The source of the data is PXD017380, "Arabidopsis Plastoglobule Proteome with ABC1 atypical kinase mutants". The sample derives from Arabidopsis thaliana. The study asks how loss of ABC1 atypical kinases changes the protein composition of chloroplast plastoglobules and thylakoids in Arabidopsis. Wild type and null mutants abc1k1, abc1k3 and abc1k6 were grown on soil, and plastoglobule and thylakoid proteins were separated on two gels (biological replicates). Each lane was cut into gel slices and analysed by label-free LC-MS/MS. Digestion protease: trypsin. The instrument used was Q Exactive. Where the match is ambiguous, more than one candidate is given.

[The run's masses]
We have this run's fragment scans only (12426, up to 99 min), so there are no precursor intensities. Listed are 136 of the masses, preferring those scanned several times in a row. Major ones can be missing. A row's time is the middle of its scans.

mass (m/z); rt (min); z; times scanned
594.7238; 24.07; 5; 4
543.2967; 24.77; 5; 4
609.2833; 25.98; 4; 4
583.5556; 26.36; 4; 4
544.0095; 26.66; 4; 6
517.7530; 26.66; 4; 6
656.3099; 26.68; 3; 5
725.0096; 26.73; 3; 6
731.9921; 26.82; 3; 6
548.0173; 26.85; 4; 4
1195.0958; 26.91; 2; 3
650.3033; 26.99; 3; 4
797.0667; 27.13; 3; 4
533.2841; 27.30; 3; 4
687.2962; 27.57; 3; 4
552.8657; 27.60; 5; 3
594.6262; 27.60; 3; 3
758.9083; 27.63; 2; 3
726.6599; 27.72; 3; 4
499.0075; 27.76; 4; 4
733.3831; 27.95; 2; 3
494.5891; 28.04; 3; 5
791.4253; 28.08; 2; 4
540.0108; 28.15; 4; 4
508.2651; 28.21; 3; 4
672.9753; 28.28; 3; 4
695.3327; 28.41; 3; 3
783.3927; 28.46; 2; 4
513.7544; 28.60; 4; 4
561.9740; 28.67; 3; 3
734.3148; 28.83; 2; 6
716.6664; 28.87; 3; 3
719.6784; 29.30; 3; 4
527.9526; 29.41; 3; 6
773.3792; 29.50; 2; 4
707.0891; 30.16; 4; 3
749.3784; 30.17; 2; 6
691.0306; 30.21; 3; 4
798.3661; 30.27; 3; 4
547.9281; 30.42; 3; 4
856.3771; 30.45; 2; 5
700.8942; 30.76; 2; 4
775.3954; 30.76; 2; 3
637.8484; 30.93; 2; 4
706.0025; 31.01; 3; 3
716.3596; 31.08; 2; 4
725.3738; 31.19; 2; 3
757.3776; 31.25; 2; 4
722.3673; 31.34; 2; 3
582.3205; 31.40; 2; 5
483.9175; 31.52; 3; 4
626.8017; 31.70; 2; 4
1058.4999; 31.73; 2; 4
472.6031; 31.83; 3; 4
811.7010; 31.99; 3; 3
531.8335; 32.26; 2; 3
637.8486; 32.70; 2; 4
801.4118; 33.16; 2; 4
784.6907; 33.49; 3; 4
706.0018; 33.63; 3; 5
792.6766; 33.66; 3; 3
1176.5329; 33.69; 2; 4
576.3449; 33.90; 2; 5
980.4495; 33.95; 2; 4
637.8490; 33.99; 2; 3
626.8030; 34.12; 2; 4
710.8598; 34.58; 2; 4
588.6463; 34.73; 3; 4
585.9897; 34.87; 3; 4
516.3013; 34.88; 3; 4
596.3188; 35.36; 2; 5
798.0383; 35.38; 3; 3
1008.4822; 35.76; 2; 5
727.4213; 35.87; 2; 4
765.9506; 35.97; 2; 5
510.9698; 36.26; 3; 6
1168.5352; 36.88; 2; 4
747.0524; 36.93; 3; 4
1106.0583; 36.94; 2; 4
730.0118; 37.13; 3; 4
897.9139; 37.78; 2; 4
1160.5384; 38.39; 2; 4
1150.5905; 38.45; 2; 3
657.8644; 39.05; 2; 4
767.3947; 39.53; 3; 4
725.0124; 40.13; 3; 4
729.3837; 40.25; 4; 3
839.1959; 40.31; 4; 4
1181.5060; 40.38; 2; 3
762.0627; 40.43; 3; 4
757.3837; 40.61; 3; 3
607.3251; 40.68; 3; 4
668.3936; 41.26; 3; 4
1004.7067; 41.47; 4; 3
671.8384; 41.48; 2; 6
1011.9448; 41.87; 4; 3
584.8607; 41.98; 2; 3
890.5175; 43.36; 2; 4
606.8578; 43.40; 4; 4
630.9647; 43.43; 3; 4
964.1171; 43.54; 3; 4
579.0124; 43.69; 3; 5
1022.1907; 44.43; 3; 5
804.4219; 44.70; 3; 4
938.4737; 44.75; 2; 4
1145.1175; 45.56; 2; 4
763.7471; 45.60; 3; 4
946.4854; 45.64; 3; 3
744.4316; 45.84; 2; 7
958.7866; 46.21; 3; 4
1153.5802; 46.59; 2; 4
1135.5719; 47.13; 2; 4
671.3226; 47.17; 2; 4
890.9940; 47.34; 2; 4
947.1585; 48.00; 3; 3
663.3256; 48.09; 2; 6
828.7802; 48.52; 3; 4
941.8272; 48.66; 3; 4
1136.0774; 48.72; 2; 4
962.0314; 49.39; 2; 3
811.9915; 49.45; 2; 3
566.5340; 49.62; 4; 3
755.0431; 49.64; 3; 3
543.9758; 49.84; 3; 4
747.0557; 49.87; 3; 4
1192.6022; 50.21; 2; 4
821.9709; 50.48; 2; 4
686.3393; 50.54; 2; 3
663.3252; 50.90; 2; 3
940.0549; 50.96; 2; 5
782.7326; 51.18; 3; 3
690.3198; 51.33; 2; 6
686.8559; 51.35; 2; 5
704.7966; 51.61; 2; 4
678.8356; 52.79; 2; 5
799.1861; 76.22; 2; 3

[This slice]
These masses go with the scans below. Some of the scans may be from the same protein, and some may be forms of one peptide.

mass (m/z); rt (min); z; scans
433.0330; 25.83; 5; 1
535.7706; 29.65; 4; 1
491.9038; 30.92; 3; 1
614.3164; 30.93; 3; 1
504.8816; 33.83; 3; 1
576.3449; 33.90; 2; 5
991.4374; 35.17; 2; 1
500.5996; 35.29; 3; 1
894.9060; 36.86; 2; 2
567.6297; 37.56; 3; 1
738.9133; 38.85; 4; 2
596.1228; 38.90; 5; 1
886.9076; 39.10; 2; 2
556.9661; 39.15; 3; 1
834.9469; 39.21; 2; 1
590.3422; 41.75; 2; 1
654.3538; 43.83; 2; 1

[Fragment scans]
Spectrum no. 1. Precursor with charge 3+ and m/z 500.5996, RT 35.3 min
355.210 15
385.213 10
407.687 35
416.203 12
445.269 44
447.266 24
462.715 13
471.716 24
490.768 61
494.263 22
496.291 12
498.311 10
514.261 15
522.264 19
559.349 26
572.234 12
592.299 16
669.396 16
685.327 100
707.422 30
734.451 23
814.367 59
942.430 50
Explained peaks: 445.269 y4+, 522.264 b4+, 685.327 b5+ +Y, 814.367 b6+ +E, 407.687 b6++, 942.430 b7+ +Q, 471.716 b7++, 669.396 y6-NH3+, 462.715 b7-H2O++, 494.263 a4+
First choice: IRDLYEQLIANK, carrying an aluminium ion in place of three protons (+23.958 Da) at an undetermined site 40%
Source protein: Phosphoribulokinase, chloroplastic (At1g32060, P25697), if the peptide is right

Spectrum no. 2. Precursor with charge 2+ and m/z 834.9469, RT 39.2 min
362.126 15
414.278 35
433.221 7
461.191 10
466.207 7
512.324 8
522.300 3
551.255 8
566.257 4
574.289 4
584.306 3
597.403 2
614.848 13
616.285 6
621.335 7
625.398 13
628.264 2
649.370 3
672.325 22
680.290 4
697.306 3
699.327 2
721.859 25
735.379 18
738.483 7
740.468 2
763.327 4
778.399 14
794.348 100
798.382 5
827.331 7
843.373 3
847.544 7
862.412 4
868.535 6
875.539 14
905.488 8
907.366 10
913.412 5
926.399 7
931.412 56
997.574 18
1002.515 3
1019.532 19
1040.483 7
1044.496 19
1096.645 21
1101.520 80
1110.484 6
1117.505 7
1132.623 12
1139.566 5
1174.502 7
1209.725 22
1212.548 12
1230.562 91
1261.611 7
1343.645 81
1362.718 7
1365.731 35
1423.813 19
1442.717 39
Explained peaks: 566.257 y4+, 697.306 y5+ +M, 794.348 y6+ +P, 931.412 y7+ +H, 466.207 y7++, 1044.496 y8+ +L, 1101.520 y9+ +G, 551.255 y9++, 1230.562 y10+ +E, 1343.645 y11+ +I, 672.325 y11++, 1442.717 y12+ +V, 721.859 y12++, 778.399 y13++ +L, 625.398 b6+, 738.483 b7+ +L, 875.539 b8+ +H, 1365.731 b12+, 913.412 y7-H2O+, 1212.548 y10-H2O+, 597.403 a6+, 847.544 a8+
First choice: ILVIEGLHPMFDER 99%
Source protein: Phosphoribulokinase, chloroplastic (At1g32060, P25697)

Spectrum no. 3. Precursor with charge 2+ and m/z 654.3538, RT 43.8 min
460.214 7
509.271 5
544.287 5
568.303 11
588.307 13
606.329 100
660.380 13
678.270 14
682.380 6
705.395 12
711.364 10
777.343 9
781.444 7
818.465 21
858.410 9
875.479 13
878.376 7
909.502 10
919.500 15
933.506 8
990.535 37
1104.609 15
Explained peaks: 509.271 y4+, 606.329 y5+ +P, 705.395 y6+ +V, 818.465 y7+ +L, 933.506 y8+ +D, 990.535 y9+ +G, 588.307 y5-H2O+
First choice: FGLGDLVPFTNK 99%
Source protein: Allene oxide cyclase 2, chloroplastic (AOC2, Q9LS02) (or a close relative)

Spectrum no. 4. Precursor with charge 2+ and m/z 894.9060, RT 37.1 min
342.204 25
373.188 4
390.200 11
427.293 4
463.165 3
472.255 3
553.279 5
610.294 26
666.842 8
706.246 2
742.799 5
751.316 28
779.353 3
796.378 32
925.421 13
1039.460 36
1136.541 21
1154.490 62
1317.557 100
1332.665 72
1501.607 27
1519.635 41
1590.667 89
Explained peaks: 553.279 y4+, 610.294 y5+ +G, 796.378 y6+ +W, 925.421 y7+ +E, 1039.460 y8+ +N, 1154.490 y9+ +D, 1317.557 y10+ +Y, 1519.635 y11+ +W(+15.99), 1590.667 y12+ +A, 472.255 b4+, 373.188 y3-NH3+, 779.353 y6-NH3+, 1501.607 y11-H2O+, 751.316 y11-H2O++
First choice: VVAW(+15.99)YDNEWGYSQR 90%
Source protein: Glyceraldehyde-3-phosphate dehydrogenase GAPB, chloroplastic (GAPB, P25857)

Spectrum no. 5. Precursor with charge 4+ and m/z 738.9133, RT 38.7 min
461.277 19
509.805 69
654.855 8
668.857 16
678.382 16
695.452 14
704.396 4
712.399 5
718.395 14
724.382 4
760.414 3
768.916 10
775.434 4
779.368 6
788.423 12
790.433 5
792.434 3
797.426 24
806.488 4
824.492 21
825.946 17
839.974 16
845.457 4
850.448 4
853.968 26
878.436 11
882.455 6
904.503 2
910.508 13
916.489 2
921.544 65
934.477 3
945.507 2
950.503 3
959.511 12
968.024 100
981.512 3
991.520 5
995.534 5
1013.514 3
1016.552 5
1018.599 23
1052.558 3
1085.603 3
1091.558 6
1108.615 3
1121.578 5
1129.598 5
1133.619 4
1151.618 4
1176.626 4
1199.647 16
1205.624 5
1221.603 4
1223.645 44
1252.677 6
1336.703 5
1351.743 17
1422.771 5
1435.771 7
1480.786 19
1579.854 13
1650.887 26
Explained peaks: 695.452 y6+, 824.492 y7+ +E, 921.544 y8+ +P, 461.277 y8++, 1018.599 y9+ +P, 509.805 y9++, 1133.619 y10+ +D, 712.399 b7+, 1085.603 b10+ +PIY, 1199.647 b11+ +N, 1336.703 b12+ +H, 668.857 b12++, 1435.771 b13+ +V, 718.395 b13++, 768.916 b14++ +T, 797.426 b15++ +G, 853.968 b16++ +L, 910.508 b17++ +L, 968.024 b18++ +D, 1016.552 b19++ +P, 1129.598 b21++ +PE, 806.488 y7-H2O+, 792.434 b8-NH3+, 788.423 b15-H2O++, 845.457 b16-NH3++, 959.511 b18-NH3++, 678.382 internal PPELIQ, 724.382 internal PIYNHV
First choice: NGIAVEKPIYNHVTGLLDPPELIQPPK 99%
Source protein: Phosphoribulokinase, chloroplastic (At1g32060, P25697)
Probable second peptide in the scan: LGEHNIDVLEGNEQFINAAK (3+, m/z 737.71): 779.368 b7+, 878.436 b8+, 991.520 b9+, 1091.558 y10+

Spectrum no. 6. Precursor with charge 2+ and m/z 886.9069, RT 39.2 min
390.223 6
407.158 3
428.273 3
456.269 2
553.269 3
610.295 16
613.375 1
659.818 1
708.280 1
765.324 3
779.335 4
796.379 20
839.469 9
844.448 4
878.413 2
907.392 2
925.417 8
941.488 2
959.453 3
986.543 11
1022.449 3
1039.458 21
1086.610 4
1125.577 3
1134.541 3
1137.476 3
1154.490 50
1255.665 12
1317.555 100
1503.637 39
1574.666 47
Relative to scan 4, the neutral mass is about 16.00 Da lighter. Recurring here: that scan's y4+, y5+, y6+, y7+, y8+, y9+ and y10+. Moved by the same mass: scan 4's b4+ to 456.269, y11+ to 1503.637, y12+ to 1574.666.
Explained peaks: 553.269 y4+, 610.295 y5+ +G, 796.379 y6+ +W, 925.417 y7+ +E, 1039.458 y8+ +N, 1154.490 y9+ +D, 1317.555 y10+ +Y, 1503.637 y11+ +W, 1574.666 y12+ +A, 456.269 b4+, 779.335 y6-NH3+, 907.392 y7-H2O+, 1022.449 y8-NH3+, 1137.476 y9-NH3+
First choice: VVAWYDNEWGYSQR 99%
Source protein: Glyceraldehyde-3-phosphate dehydrogenase GAPB, chloroplastic (GAPB, P25857)

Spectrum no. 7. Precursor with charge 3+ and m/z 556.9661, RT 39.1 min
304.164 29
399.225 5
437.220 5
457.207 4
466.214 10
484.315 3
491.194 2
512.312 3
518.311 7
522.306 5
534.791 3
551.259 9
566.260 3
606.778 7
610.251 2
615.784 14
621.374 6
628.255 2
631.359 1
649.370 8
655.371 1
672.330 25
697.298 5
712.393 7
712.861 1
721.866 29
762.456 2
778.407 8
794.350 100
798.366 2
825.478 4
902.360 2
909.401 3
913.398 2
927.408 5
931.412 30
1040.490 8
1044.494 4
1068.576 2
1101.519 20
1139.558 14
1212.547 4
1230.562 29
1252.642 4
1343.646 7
The same neutral mass as scan 2, in a different charge state and at about the same time. Recurring here: scan 2's y8+, y9+, y9++, y10+, y11+, y11++, y12++ and y13++.
Explained peaks: 304.164 y2+ +ER, 566.260 y4+ +FD, 697.298 y5+ +M, 794.350 y6+ +P, 931.412 y7+ +H, 466.214 y7++, 1044.494 y8+ +L, 1101.519 y9+ +G, 551.259 y9++, 1230.562 y10+ +E, 615.784 y10++, 1343.646 y11+ +I, 672.330 y11++, 721.866 y12++ +V, 778.407 y13++ +L, 913.398 y7-H2O+, 457.207 y7-H2O++, 1212.547 y10-H2O+, 606.778 y10-H2O++, 712.861 y12-H2O++, 399.225 internal VIEG
First choice: ILVIEGLHPMFDER 99%
Source protein: Phosphoribulokinase, chloroplastic (At1g32060, P25697)

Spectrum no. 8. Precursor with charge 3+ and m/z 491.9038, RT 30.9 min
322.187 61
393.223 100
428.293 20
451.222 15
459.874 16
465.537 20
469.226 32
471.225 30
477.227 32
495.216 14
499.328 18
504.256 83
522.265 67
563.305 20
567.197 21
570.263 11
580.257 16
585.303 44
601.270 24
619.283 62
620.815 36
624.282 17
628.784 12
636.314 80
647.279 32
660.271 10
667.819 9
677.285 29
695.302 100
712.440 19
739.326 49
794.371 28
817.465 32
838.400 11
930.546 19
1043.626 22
Explained peaks: 322.187 y2+ +FR, 393.223 y3+ +A, 522.265 y4+ +E, 636.314 y5+ +N, 624.282 b6+, 739.326 b7+ +D, 838.400 b8+ +V, 504.256 y4-H2O+, 619.283 y5-NH3+
First choice: KGLTAEDVNEAFR and an aluminium ion in place of three protons (+23.958 Da), position not fixed by the fragments 90%
Source protein: Glyceraldehyde-3-phosphate dehydrogenase GAPB, chloroplastic (GAPB, P25857)

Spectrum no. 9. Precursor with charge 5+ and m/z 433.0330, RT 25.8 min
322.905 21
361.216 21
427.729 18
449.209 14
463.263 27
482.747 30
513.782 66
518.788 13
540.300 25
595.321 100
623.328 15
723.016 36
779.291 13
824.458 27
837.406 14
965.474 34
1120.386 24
Explained peaks: 595.321 y5+, 824.458 y7+ +TK, 463.263 y8++ +T, 513.782 y9++ +T, 623.328 b5+, 837.406 b7+ +VD, 965.474 b8+ +Q, 540.300 y10-H2O++
First choice: FSKPYVDQVATTTKPHVDK 90%
Source protein: hypothetical protein (AT9943_LOCUS17204, A0A7G2F590)

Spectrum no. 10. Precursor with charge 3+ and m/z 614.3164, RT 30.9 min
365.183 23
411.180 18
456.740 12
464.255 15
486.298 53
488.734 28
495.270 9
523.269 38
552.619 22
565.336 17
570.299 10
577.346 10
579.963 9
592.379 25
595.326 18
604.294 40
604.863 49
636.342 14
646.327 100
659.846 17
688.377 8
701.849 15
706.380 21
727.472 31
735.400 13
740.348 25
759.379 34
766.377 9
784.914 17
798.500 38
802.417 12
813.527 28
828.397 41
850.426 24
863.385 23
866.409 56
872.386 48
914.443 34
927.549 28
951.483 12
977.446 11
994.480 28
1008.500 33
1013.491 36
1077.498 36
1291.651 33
Explained peaks: 565.336 y5+, 914.443 y8+ +DSM(+15.99), 1077.498 y9+ +Y, 659.846 y11++ +LK, 784.914 y13++ +HL, 552.619 y14+++ +S, 523.269 b5+, 636.342 b6+ +L, 464.255 b8++ +KY, 495.270 a5+
First choice: NASHLLKYDSM(+15.99)LGTFK 90%
Source protein: Glyceraldehyde-3-phosphate dehydrogenase GAPB, chloroplastic (GAPB, P25857)

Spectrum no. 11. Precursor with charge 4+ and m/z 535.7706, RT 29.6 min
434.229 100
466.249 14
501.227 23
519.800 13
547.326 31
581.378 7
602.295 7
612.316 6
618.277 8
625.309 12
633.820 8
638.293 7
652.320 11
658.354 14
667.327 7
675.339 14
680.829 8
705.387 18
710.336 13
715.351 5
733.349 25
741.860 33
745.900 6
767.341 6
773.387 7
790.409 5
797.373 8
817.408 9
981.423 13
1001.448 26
Explained peaks: 434.229 y4+, 547.326 y5+ +I, 790.409 y7+ +DQ, 981.423 b8+, 733.349 b12++, 797.373 b13++ +Q, 658.354 y6-NH3+, 773.387 y7-NH3+, 667.327 b11-NH3++
First choice: DTYKTEQDKLQDQISTAR 90%
Source protein: Magnesium-chelatase subunit ChlI-1, chloroplastic (CHLI1, P16127)

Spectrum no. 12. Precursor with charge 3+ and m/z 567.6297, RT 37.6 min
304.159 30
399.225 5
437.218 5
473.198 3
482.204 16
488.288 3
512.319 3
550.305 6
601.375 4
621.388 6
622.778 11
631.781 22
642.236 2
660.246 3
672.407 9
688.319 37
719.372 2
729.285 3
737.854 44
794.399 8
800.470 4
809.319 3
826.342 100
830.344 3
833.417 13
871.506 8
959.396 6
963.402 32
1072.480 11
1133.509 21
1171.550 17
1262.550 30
Compared with scan 2, this peptide measures about 31.99 Da heavier. Shifted by that mass, divided by the ion's charge: scan 2's y5+ to 729.285, y6+ to 826.342, y7+ to 963.402, y7++ to 482.204, y9+ to 1133.509.
Explained peaks: 304.159 y2+ +ER, 729.285 y5+ +M(+31.99)FD, 826.342 y6+ +P, 963.402 y7+ +H, 482.204 y7++, 1133.509 y9+ +GL, 1262.550 y10+ +E, 631.781 y10++, 688.319 y11++ +I, 737.854 y12++ +V, 794.399 y13++ +L, 809.319 y6-NH3+, 473.198 y7-H2O++, 622.778 y10-H2O++, 399.225 internal VIEG, 437.218 internal EGLH
First choice: ILVIEGLHPM(+31.99)FDER 85%
Source protein: Phosphoribulokinase, chloroplastic (At1g32060, P25697)

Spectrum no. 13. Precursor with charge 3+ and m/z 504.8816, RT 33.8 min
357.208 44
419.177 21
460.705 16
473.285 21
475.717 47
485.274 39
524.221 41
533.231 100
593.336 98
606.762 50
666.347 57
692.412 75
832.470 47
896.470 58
Explained peaks: 419.177 y6++, 475.717 y7++ +L, 533.231 y8++ +D, 606.762 y9++ +F, 357.208 y3-NH3+, 524.221 y8-H2O++
First choice: ANDFDLM(+15.99)YEQVK with an aluminium ion in place of three protons (+23.958 Da) (unlocalised) 40%
Source protein: Phosphoribulokinase, chloroplastic (At1g32060, P25697), if the peptide is right

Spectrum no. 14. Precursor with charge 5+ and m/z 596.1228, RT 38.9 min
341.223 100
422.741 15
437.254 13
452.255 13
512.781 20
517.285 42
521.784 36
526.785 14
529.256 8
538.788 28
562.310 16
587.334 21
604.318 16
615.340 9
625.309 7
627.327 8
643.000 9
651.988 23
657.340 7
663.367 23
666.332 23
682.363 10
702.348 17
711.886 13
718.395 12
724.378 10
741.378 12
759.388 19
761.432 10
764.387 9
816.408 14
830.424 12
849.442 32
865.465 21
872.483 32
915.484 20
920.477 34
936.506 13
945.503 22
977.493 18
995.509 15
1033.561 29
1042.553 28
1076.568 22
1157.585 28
Explained peaks: 341.223 y3+ +PPK, 945.503 y8+, 1042.553 y9+ +P, 521.784 y9++, 1157.585 y10+ +D, 718.395 b13++, 452.255 y4-NH3+, 512.781 y9-H2O++, 627.327 y11-NH3++, 711.886 y13-H2O++, 437.254 b5-H2O+, 625.309 internal PIYNH, 702.348 internal PPE(+23.96)LIQ
First choice: NGIAVEKPIYNHVTGLLDPPELIQPPK plus an aluminium ion in place of three protons (+23.958 Da), site not determined 40%
Source protein: Phosphoribulokinase, chloroplastic (At1g32060, P25697), if the peptide is right

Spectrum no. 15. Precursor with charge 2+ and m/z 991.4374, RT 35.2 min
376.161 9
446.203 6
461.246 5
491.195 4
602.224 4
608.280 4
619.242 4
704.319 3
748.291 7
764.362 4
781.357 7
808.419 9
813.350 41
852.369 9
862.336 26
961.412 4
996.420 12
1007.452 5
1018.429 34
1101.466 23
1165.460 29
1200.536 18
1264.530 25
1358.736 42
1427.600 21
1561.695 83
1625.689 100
Explained peaks: 376.161 y3+ +YGH, 491.195 y4+ +D, 619.242 y5+ +Q, 748.291 y6+ +E, 862.336 y7+ +N, 961.412 y8+ +V, 1018.429 y9+ +G, 1165.460 y10+ +M(+15.99), 1264.530 y11+ +V, 1427.600 y12+ +Y, 1625.689 y14+ +PT, 813.350 y14++, 602.224 y5-NH3+, 1101.466 y10-CH4SO+, 1200.536 y11-CH4SO+, 1561.695 y14-CH4SO+, 781.357 y14-CH4SO++, 608.280 internal PTYVM(+15.99)
First choice: GADIPTYVM(+15.99)GVNEQDYGH 99%
Source protein: Glyceraldehyde-3-phosphate dehydrogenase GAPB, chloroplastic (GAPB, P25857)

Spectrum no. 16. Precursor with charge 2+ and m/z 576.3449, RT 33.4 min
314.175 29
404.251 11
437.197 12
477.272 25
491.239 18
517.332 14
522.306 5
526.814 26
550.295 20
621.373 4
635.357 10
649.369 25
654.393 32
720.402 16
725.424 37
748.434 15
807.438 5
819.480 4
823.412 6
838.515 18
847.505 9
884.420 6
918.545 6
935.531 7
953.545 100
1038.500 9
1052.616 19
Explained peaks: 404.251 y4+, 517.332 y5+ +L, 654.393 y6+ +H, 725.424 y7+ +A, 838.515 y8+ +L, 953.545 y9+ +D, 477.272 y9++, 1052.616 y10+ +V, 526.814 y10++, 314.175 b3+ +VVD, 635.357 b6+ +LAH, 748.434 b7+ +L, 847.505 b8+ +V, 918.545 b9+ +A, 935.531 y9-H2O+
First choice: VVDLAHLVASK 99%
Source protein: Glyceraldehyde-3-phosphate dehydrogenase GAPB, chloroplastic (GAPB, P25857)

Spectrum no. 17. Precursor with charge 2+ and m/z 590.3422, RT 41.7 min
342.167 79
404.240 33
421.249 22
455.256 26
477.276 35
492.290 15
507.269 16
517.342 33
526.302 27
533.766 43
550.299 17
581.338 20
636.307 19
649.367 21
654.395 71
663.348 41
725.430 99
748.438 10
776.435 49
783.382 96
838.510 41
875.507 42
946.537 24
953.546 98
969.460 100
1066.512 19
Relative to scan 16, this peptide measures about 27.99 Da heavier. Recurring here: that scan's y5+, y6+, y7+, y8+, y9+ and y9++. Shifted by that mass: scan 16's b3+ to 342.167, b6+ to 663.348, b7+ to 776.435, b8+ to 875.507, b9+ to 946.537.
Explained peaks: 517.342 y5+, 654.395 y6+ +H, 725.430 y7+ +A, 838.510 y8+ +L, 953.546 y9+ +D, 477.276 y9++, 342.167 b3+ +(+27.99)-VVD, 455.256 b4+ +L, 663.348 b6+ +AH, 776.435 b7+ +L, 875.507 b8+ +V, 946.537 b9+ +A, 748.438 a7+, 581.338 precursor-H2O++
First choice: (+27.99)-VVDLAHLVASK 85%
Source protein: Glyceraldehyde-3-phosphate dehydrogenase GAPB, chloroplastic (GAPB, P25857)

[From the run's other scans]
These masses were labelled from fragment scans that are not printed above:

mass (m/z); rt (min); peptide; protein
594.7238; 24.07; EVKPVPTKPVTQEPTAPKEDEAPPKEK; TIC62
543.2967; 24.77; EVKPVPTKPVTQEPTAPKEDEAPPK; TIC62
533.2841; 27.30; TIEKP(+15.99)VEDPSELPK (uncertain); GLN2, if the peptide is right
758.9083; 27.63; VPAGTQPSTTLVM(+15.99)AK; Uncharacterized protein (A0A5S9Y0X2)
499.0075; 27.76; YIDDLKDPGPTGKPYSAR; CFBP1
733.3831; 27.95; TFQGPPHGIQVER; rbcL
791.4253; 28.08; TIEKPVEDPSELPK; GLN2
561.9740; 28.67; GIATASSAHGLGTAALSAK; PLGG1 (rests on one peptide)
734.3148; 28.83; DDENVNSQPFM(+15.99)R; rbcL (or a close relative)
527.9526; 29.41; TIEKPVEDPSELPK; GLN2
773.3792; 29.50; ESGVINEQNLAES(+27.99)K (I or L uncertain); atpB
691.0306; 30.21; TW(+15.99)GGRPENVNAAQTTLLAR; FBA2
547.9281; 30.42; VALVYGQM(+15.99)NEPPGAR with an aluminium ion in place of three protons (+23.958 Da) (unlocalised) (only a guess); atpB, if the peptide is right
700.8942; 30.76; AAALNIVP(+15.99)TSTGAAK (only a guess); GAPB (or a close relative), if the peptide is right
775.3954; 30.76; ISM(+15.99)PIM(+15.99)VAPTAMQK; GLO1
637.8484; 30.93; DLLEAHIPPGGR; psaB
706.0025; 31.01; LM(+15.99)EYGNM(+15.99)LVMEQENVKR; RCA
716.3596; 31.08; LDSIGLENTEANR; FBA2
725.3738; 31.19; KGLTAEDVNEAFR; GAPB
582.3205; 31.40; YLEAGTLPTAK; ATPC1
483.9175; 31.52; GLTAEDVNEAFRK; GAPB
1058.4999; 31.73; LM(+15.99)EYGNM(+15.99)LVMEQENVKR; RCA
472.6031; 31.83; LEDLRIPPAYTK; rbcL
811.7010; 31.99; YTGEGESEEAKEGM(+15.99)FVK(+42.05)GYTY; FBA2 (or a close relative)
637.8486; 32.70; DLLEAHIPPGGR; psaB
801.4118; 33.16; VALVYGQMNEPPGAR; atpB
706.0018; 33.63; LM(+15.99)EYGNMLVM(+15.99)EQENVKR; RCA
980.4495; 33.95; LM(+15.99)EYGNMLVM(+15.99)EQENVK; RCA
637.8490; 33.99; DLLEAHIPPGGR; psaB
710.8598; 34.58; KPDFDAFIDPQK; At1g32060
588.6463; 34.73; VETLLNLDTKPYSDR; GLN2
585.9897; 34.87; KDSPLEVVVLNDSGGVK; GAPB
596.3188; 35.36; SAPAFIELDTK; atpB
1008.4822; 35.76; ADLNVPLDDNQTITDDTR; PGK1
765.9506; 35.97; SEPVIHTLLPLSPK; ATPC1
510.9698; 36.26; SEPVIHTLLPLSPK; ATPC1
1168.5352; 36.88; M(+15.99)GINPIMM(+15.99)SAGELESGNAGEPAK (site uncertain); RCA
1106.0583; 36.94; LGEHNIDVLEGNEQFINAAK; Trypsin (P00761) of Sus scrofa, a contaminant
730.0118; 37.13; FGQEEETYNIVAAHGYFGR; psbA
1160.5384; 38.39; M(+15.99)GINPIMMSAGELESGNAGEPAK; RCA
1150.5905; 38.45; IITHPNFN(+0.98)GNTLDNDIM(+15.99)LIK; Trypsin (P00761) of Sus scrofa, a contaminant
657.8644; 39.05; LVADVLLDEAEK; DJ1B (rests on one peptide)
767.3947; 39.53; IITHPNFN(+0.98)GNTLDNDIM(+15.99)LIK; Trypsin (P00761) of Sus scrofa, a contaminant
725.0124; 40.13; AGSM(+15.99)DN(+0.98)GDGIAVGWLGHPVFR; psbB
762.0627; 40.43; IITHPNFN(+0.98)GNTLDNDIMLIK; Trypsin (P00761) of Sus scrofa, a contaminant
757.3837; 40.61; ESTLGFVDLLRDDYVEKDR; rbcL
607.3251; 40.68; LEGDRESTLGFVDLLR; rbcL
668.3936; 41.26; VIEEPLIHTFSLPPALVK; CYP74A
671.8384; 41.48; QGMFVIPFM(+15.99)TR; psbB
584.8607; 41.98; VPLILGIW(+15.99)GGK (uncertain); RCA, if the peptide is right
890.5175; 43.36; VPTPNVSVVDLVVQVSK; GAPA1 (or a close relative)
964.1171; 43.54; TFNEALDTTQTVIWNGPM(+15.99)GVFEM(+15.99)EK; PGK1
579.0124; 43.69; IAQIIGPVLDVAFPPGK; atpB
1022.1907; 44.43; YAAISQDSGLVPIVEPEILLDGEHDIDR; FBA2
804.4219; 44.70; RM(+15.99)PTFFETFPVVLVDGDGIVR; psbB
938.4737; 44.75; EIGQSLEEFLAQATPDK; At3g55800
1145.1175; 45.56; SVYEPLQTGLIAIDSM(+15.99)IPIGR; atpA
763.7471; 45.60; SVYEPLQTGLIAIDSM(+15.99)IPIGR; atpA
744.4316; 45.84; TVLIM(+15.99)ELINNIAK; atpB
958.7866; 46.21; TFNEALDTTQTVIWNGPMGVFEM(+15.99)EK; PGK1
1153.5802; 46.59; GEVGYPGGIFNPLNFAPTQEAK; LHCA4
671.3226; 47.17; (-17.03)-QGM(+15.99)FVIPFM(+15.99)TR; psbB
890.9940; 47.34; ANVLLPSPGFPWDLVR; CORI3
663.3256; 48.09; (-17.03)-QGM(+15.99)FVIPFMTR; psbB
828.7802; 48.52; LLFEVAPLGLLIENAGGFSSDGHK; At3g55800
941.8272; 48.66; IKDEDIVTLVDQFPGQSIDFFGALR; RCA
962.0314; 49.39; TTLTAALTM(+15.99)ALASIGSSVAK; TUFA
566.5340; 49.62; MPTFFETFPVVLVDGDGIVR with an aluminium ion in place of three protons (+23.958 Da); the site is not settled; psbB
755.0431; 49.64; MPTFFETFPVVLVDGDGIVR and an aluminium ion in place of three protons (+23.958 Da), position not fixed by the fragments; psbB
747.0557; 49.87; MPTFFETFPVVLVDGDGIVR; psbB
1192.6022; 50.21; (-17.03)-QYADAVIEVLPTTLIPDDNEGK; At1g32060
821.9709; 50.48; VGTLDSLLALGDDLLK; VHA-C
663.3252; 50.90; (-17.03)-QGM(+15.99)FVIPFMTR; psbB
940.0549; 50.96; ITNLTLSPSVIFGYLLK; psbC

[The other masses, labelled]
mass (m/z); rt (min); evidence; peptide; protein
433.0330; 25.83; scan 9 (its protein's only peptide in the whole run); FSKPYVDQVATTTKPHVDK; hypothetical protein (A0A7G2F590) (rests on one peptide)
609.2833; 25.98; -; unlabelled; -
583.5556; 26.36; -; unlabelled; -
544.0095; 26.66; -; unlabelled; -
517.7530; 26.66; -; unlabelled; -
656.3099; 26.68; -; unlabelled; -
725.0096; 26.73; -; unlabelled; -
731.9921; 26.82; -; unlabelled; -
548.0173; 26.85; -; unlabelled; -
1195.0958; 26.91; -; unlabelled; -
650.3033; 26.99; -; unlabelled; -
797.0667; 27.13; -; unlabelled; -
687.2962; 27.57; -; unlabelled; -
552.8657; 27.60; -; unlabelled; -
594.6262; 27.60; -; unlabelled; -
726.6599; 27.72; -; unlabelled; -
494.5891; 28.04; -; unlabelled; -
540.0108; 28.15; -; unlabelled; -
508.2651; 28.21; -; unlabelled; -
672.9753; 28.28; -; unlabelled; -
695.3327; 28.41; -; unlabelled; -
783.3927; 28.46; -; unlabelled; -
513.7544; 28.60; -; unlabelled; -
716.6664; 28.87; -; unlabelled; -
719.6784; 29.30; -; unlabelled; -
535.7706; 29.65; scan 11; DTYKTEQDKLQDQISTAR; CHLI1
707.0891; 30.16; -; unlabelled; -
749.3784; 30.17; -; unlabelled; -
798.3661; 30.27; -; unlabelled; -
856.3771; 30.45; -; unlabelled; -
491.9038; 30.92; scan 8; KGLTAEDVNEAFR with an aluminium ion in place of three protons (+23.958 Da) (unlocalised); GAPB
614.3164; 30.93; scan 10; NASHLLKYDSM(+15.99)LGTFK; GAPB
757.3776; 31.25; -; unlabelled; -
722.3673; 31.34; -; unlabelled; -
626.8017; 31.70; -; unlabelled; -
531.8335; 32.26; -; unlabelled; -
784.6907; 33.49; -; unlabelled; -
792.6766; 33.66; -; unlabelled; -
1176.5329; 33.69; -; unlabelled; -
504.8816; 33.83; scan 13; ANDFDLM(+15.99)YEQVK with an aluminium ion in place of three protons (+23.958 Da) (unlocalised) (only a guess); At1g32060, if the peptide is right
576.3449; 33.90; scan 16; VVDLAHLVASK; GAPB
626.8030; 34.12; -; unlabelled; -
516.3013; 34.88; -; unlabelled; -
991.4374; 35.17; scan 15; GADIPTYVM(+15.99)GVNEQDYGH; GAPB
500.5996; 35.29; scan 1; IRDLYEQLIANK and an aluminium ion in place of three protons (+23.958 Da), position not fixed by the fragments (only a guess); At1g32060, if the peptide is right
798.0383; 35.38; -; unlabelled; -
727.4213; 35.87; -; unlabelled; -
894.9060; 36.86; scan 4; VVAW(+15.99)YDNEWGYSQR; GAPB
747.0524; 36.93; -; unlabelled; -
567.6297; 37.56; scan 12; ILVIEGLHPM(+31.99)FDER; At1g32060
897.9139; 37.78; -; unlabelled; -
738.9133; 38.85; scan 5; NGIAVEKPIYNHVTGLLDPPELIQPPK; At1g32060
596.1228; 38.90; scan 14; NGIAVEKPIYNHVTGLLDPPELIQPPK + an aluminium ion in place of three protons (+23.958 Da) (site open) (only a guess); At1g32060, if the peptide is right
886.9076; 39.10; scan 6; VVAWYDNEWGYSQR; GAPB
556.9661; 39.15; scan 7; ILVIEGLHPMFDER; At1g32060
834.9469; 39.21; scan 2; ILVIEGLHPMFDER; At1g32060
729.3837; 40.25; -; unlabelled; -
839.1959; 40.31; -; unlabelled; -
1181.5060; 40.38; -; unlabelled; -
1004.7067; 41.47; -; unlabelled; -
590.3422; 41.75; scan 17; (+27.99)-VVDLAHLVASK; GAPB
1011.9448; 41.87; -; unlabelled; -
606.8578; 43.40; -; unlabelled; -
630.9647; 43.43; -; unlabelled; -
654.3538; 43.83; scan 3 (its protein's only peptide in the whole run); FGLGDLVPFTNK; AOC2 (or a close relative) (rests on one peptide)
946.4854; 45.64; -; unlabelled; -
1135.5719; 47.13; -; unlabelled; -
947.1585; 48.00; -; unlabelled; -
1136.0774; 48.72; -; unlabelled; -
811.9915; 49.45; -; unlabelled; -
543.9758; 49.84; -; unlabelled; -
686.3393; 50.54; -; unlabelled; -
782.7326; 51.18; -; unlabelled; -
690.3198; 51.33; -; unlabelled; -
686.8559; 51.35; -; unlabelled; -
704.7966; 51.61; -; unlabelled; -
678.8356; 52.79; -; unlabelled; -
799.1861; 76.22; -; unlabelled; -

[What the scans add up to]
- Scans 2, 5, 7 and 12: 2 peptides of Phosphoribulokinase, chloroplastic (At1g32060, P25697). These scans cover residues 139-179 of its 395 residues. Scans 1, 13 and 14 may belong here too.
- Scans 4, 6, 8, 10, 15, 16 and 17: 5 peptides of Glyceraldehyde-3-phosphate dehydrogenase GAPB, chloroplastic (GAPB, P25857). These scans cover residues 121-136, 207-224, 334-346 and 393-417 of its 447 residues.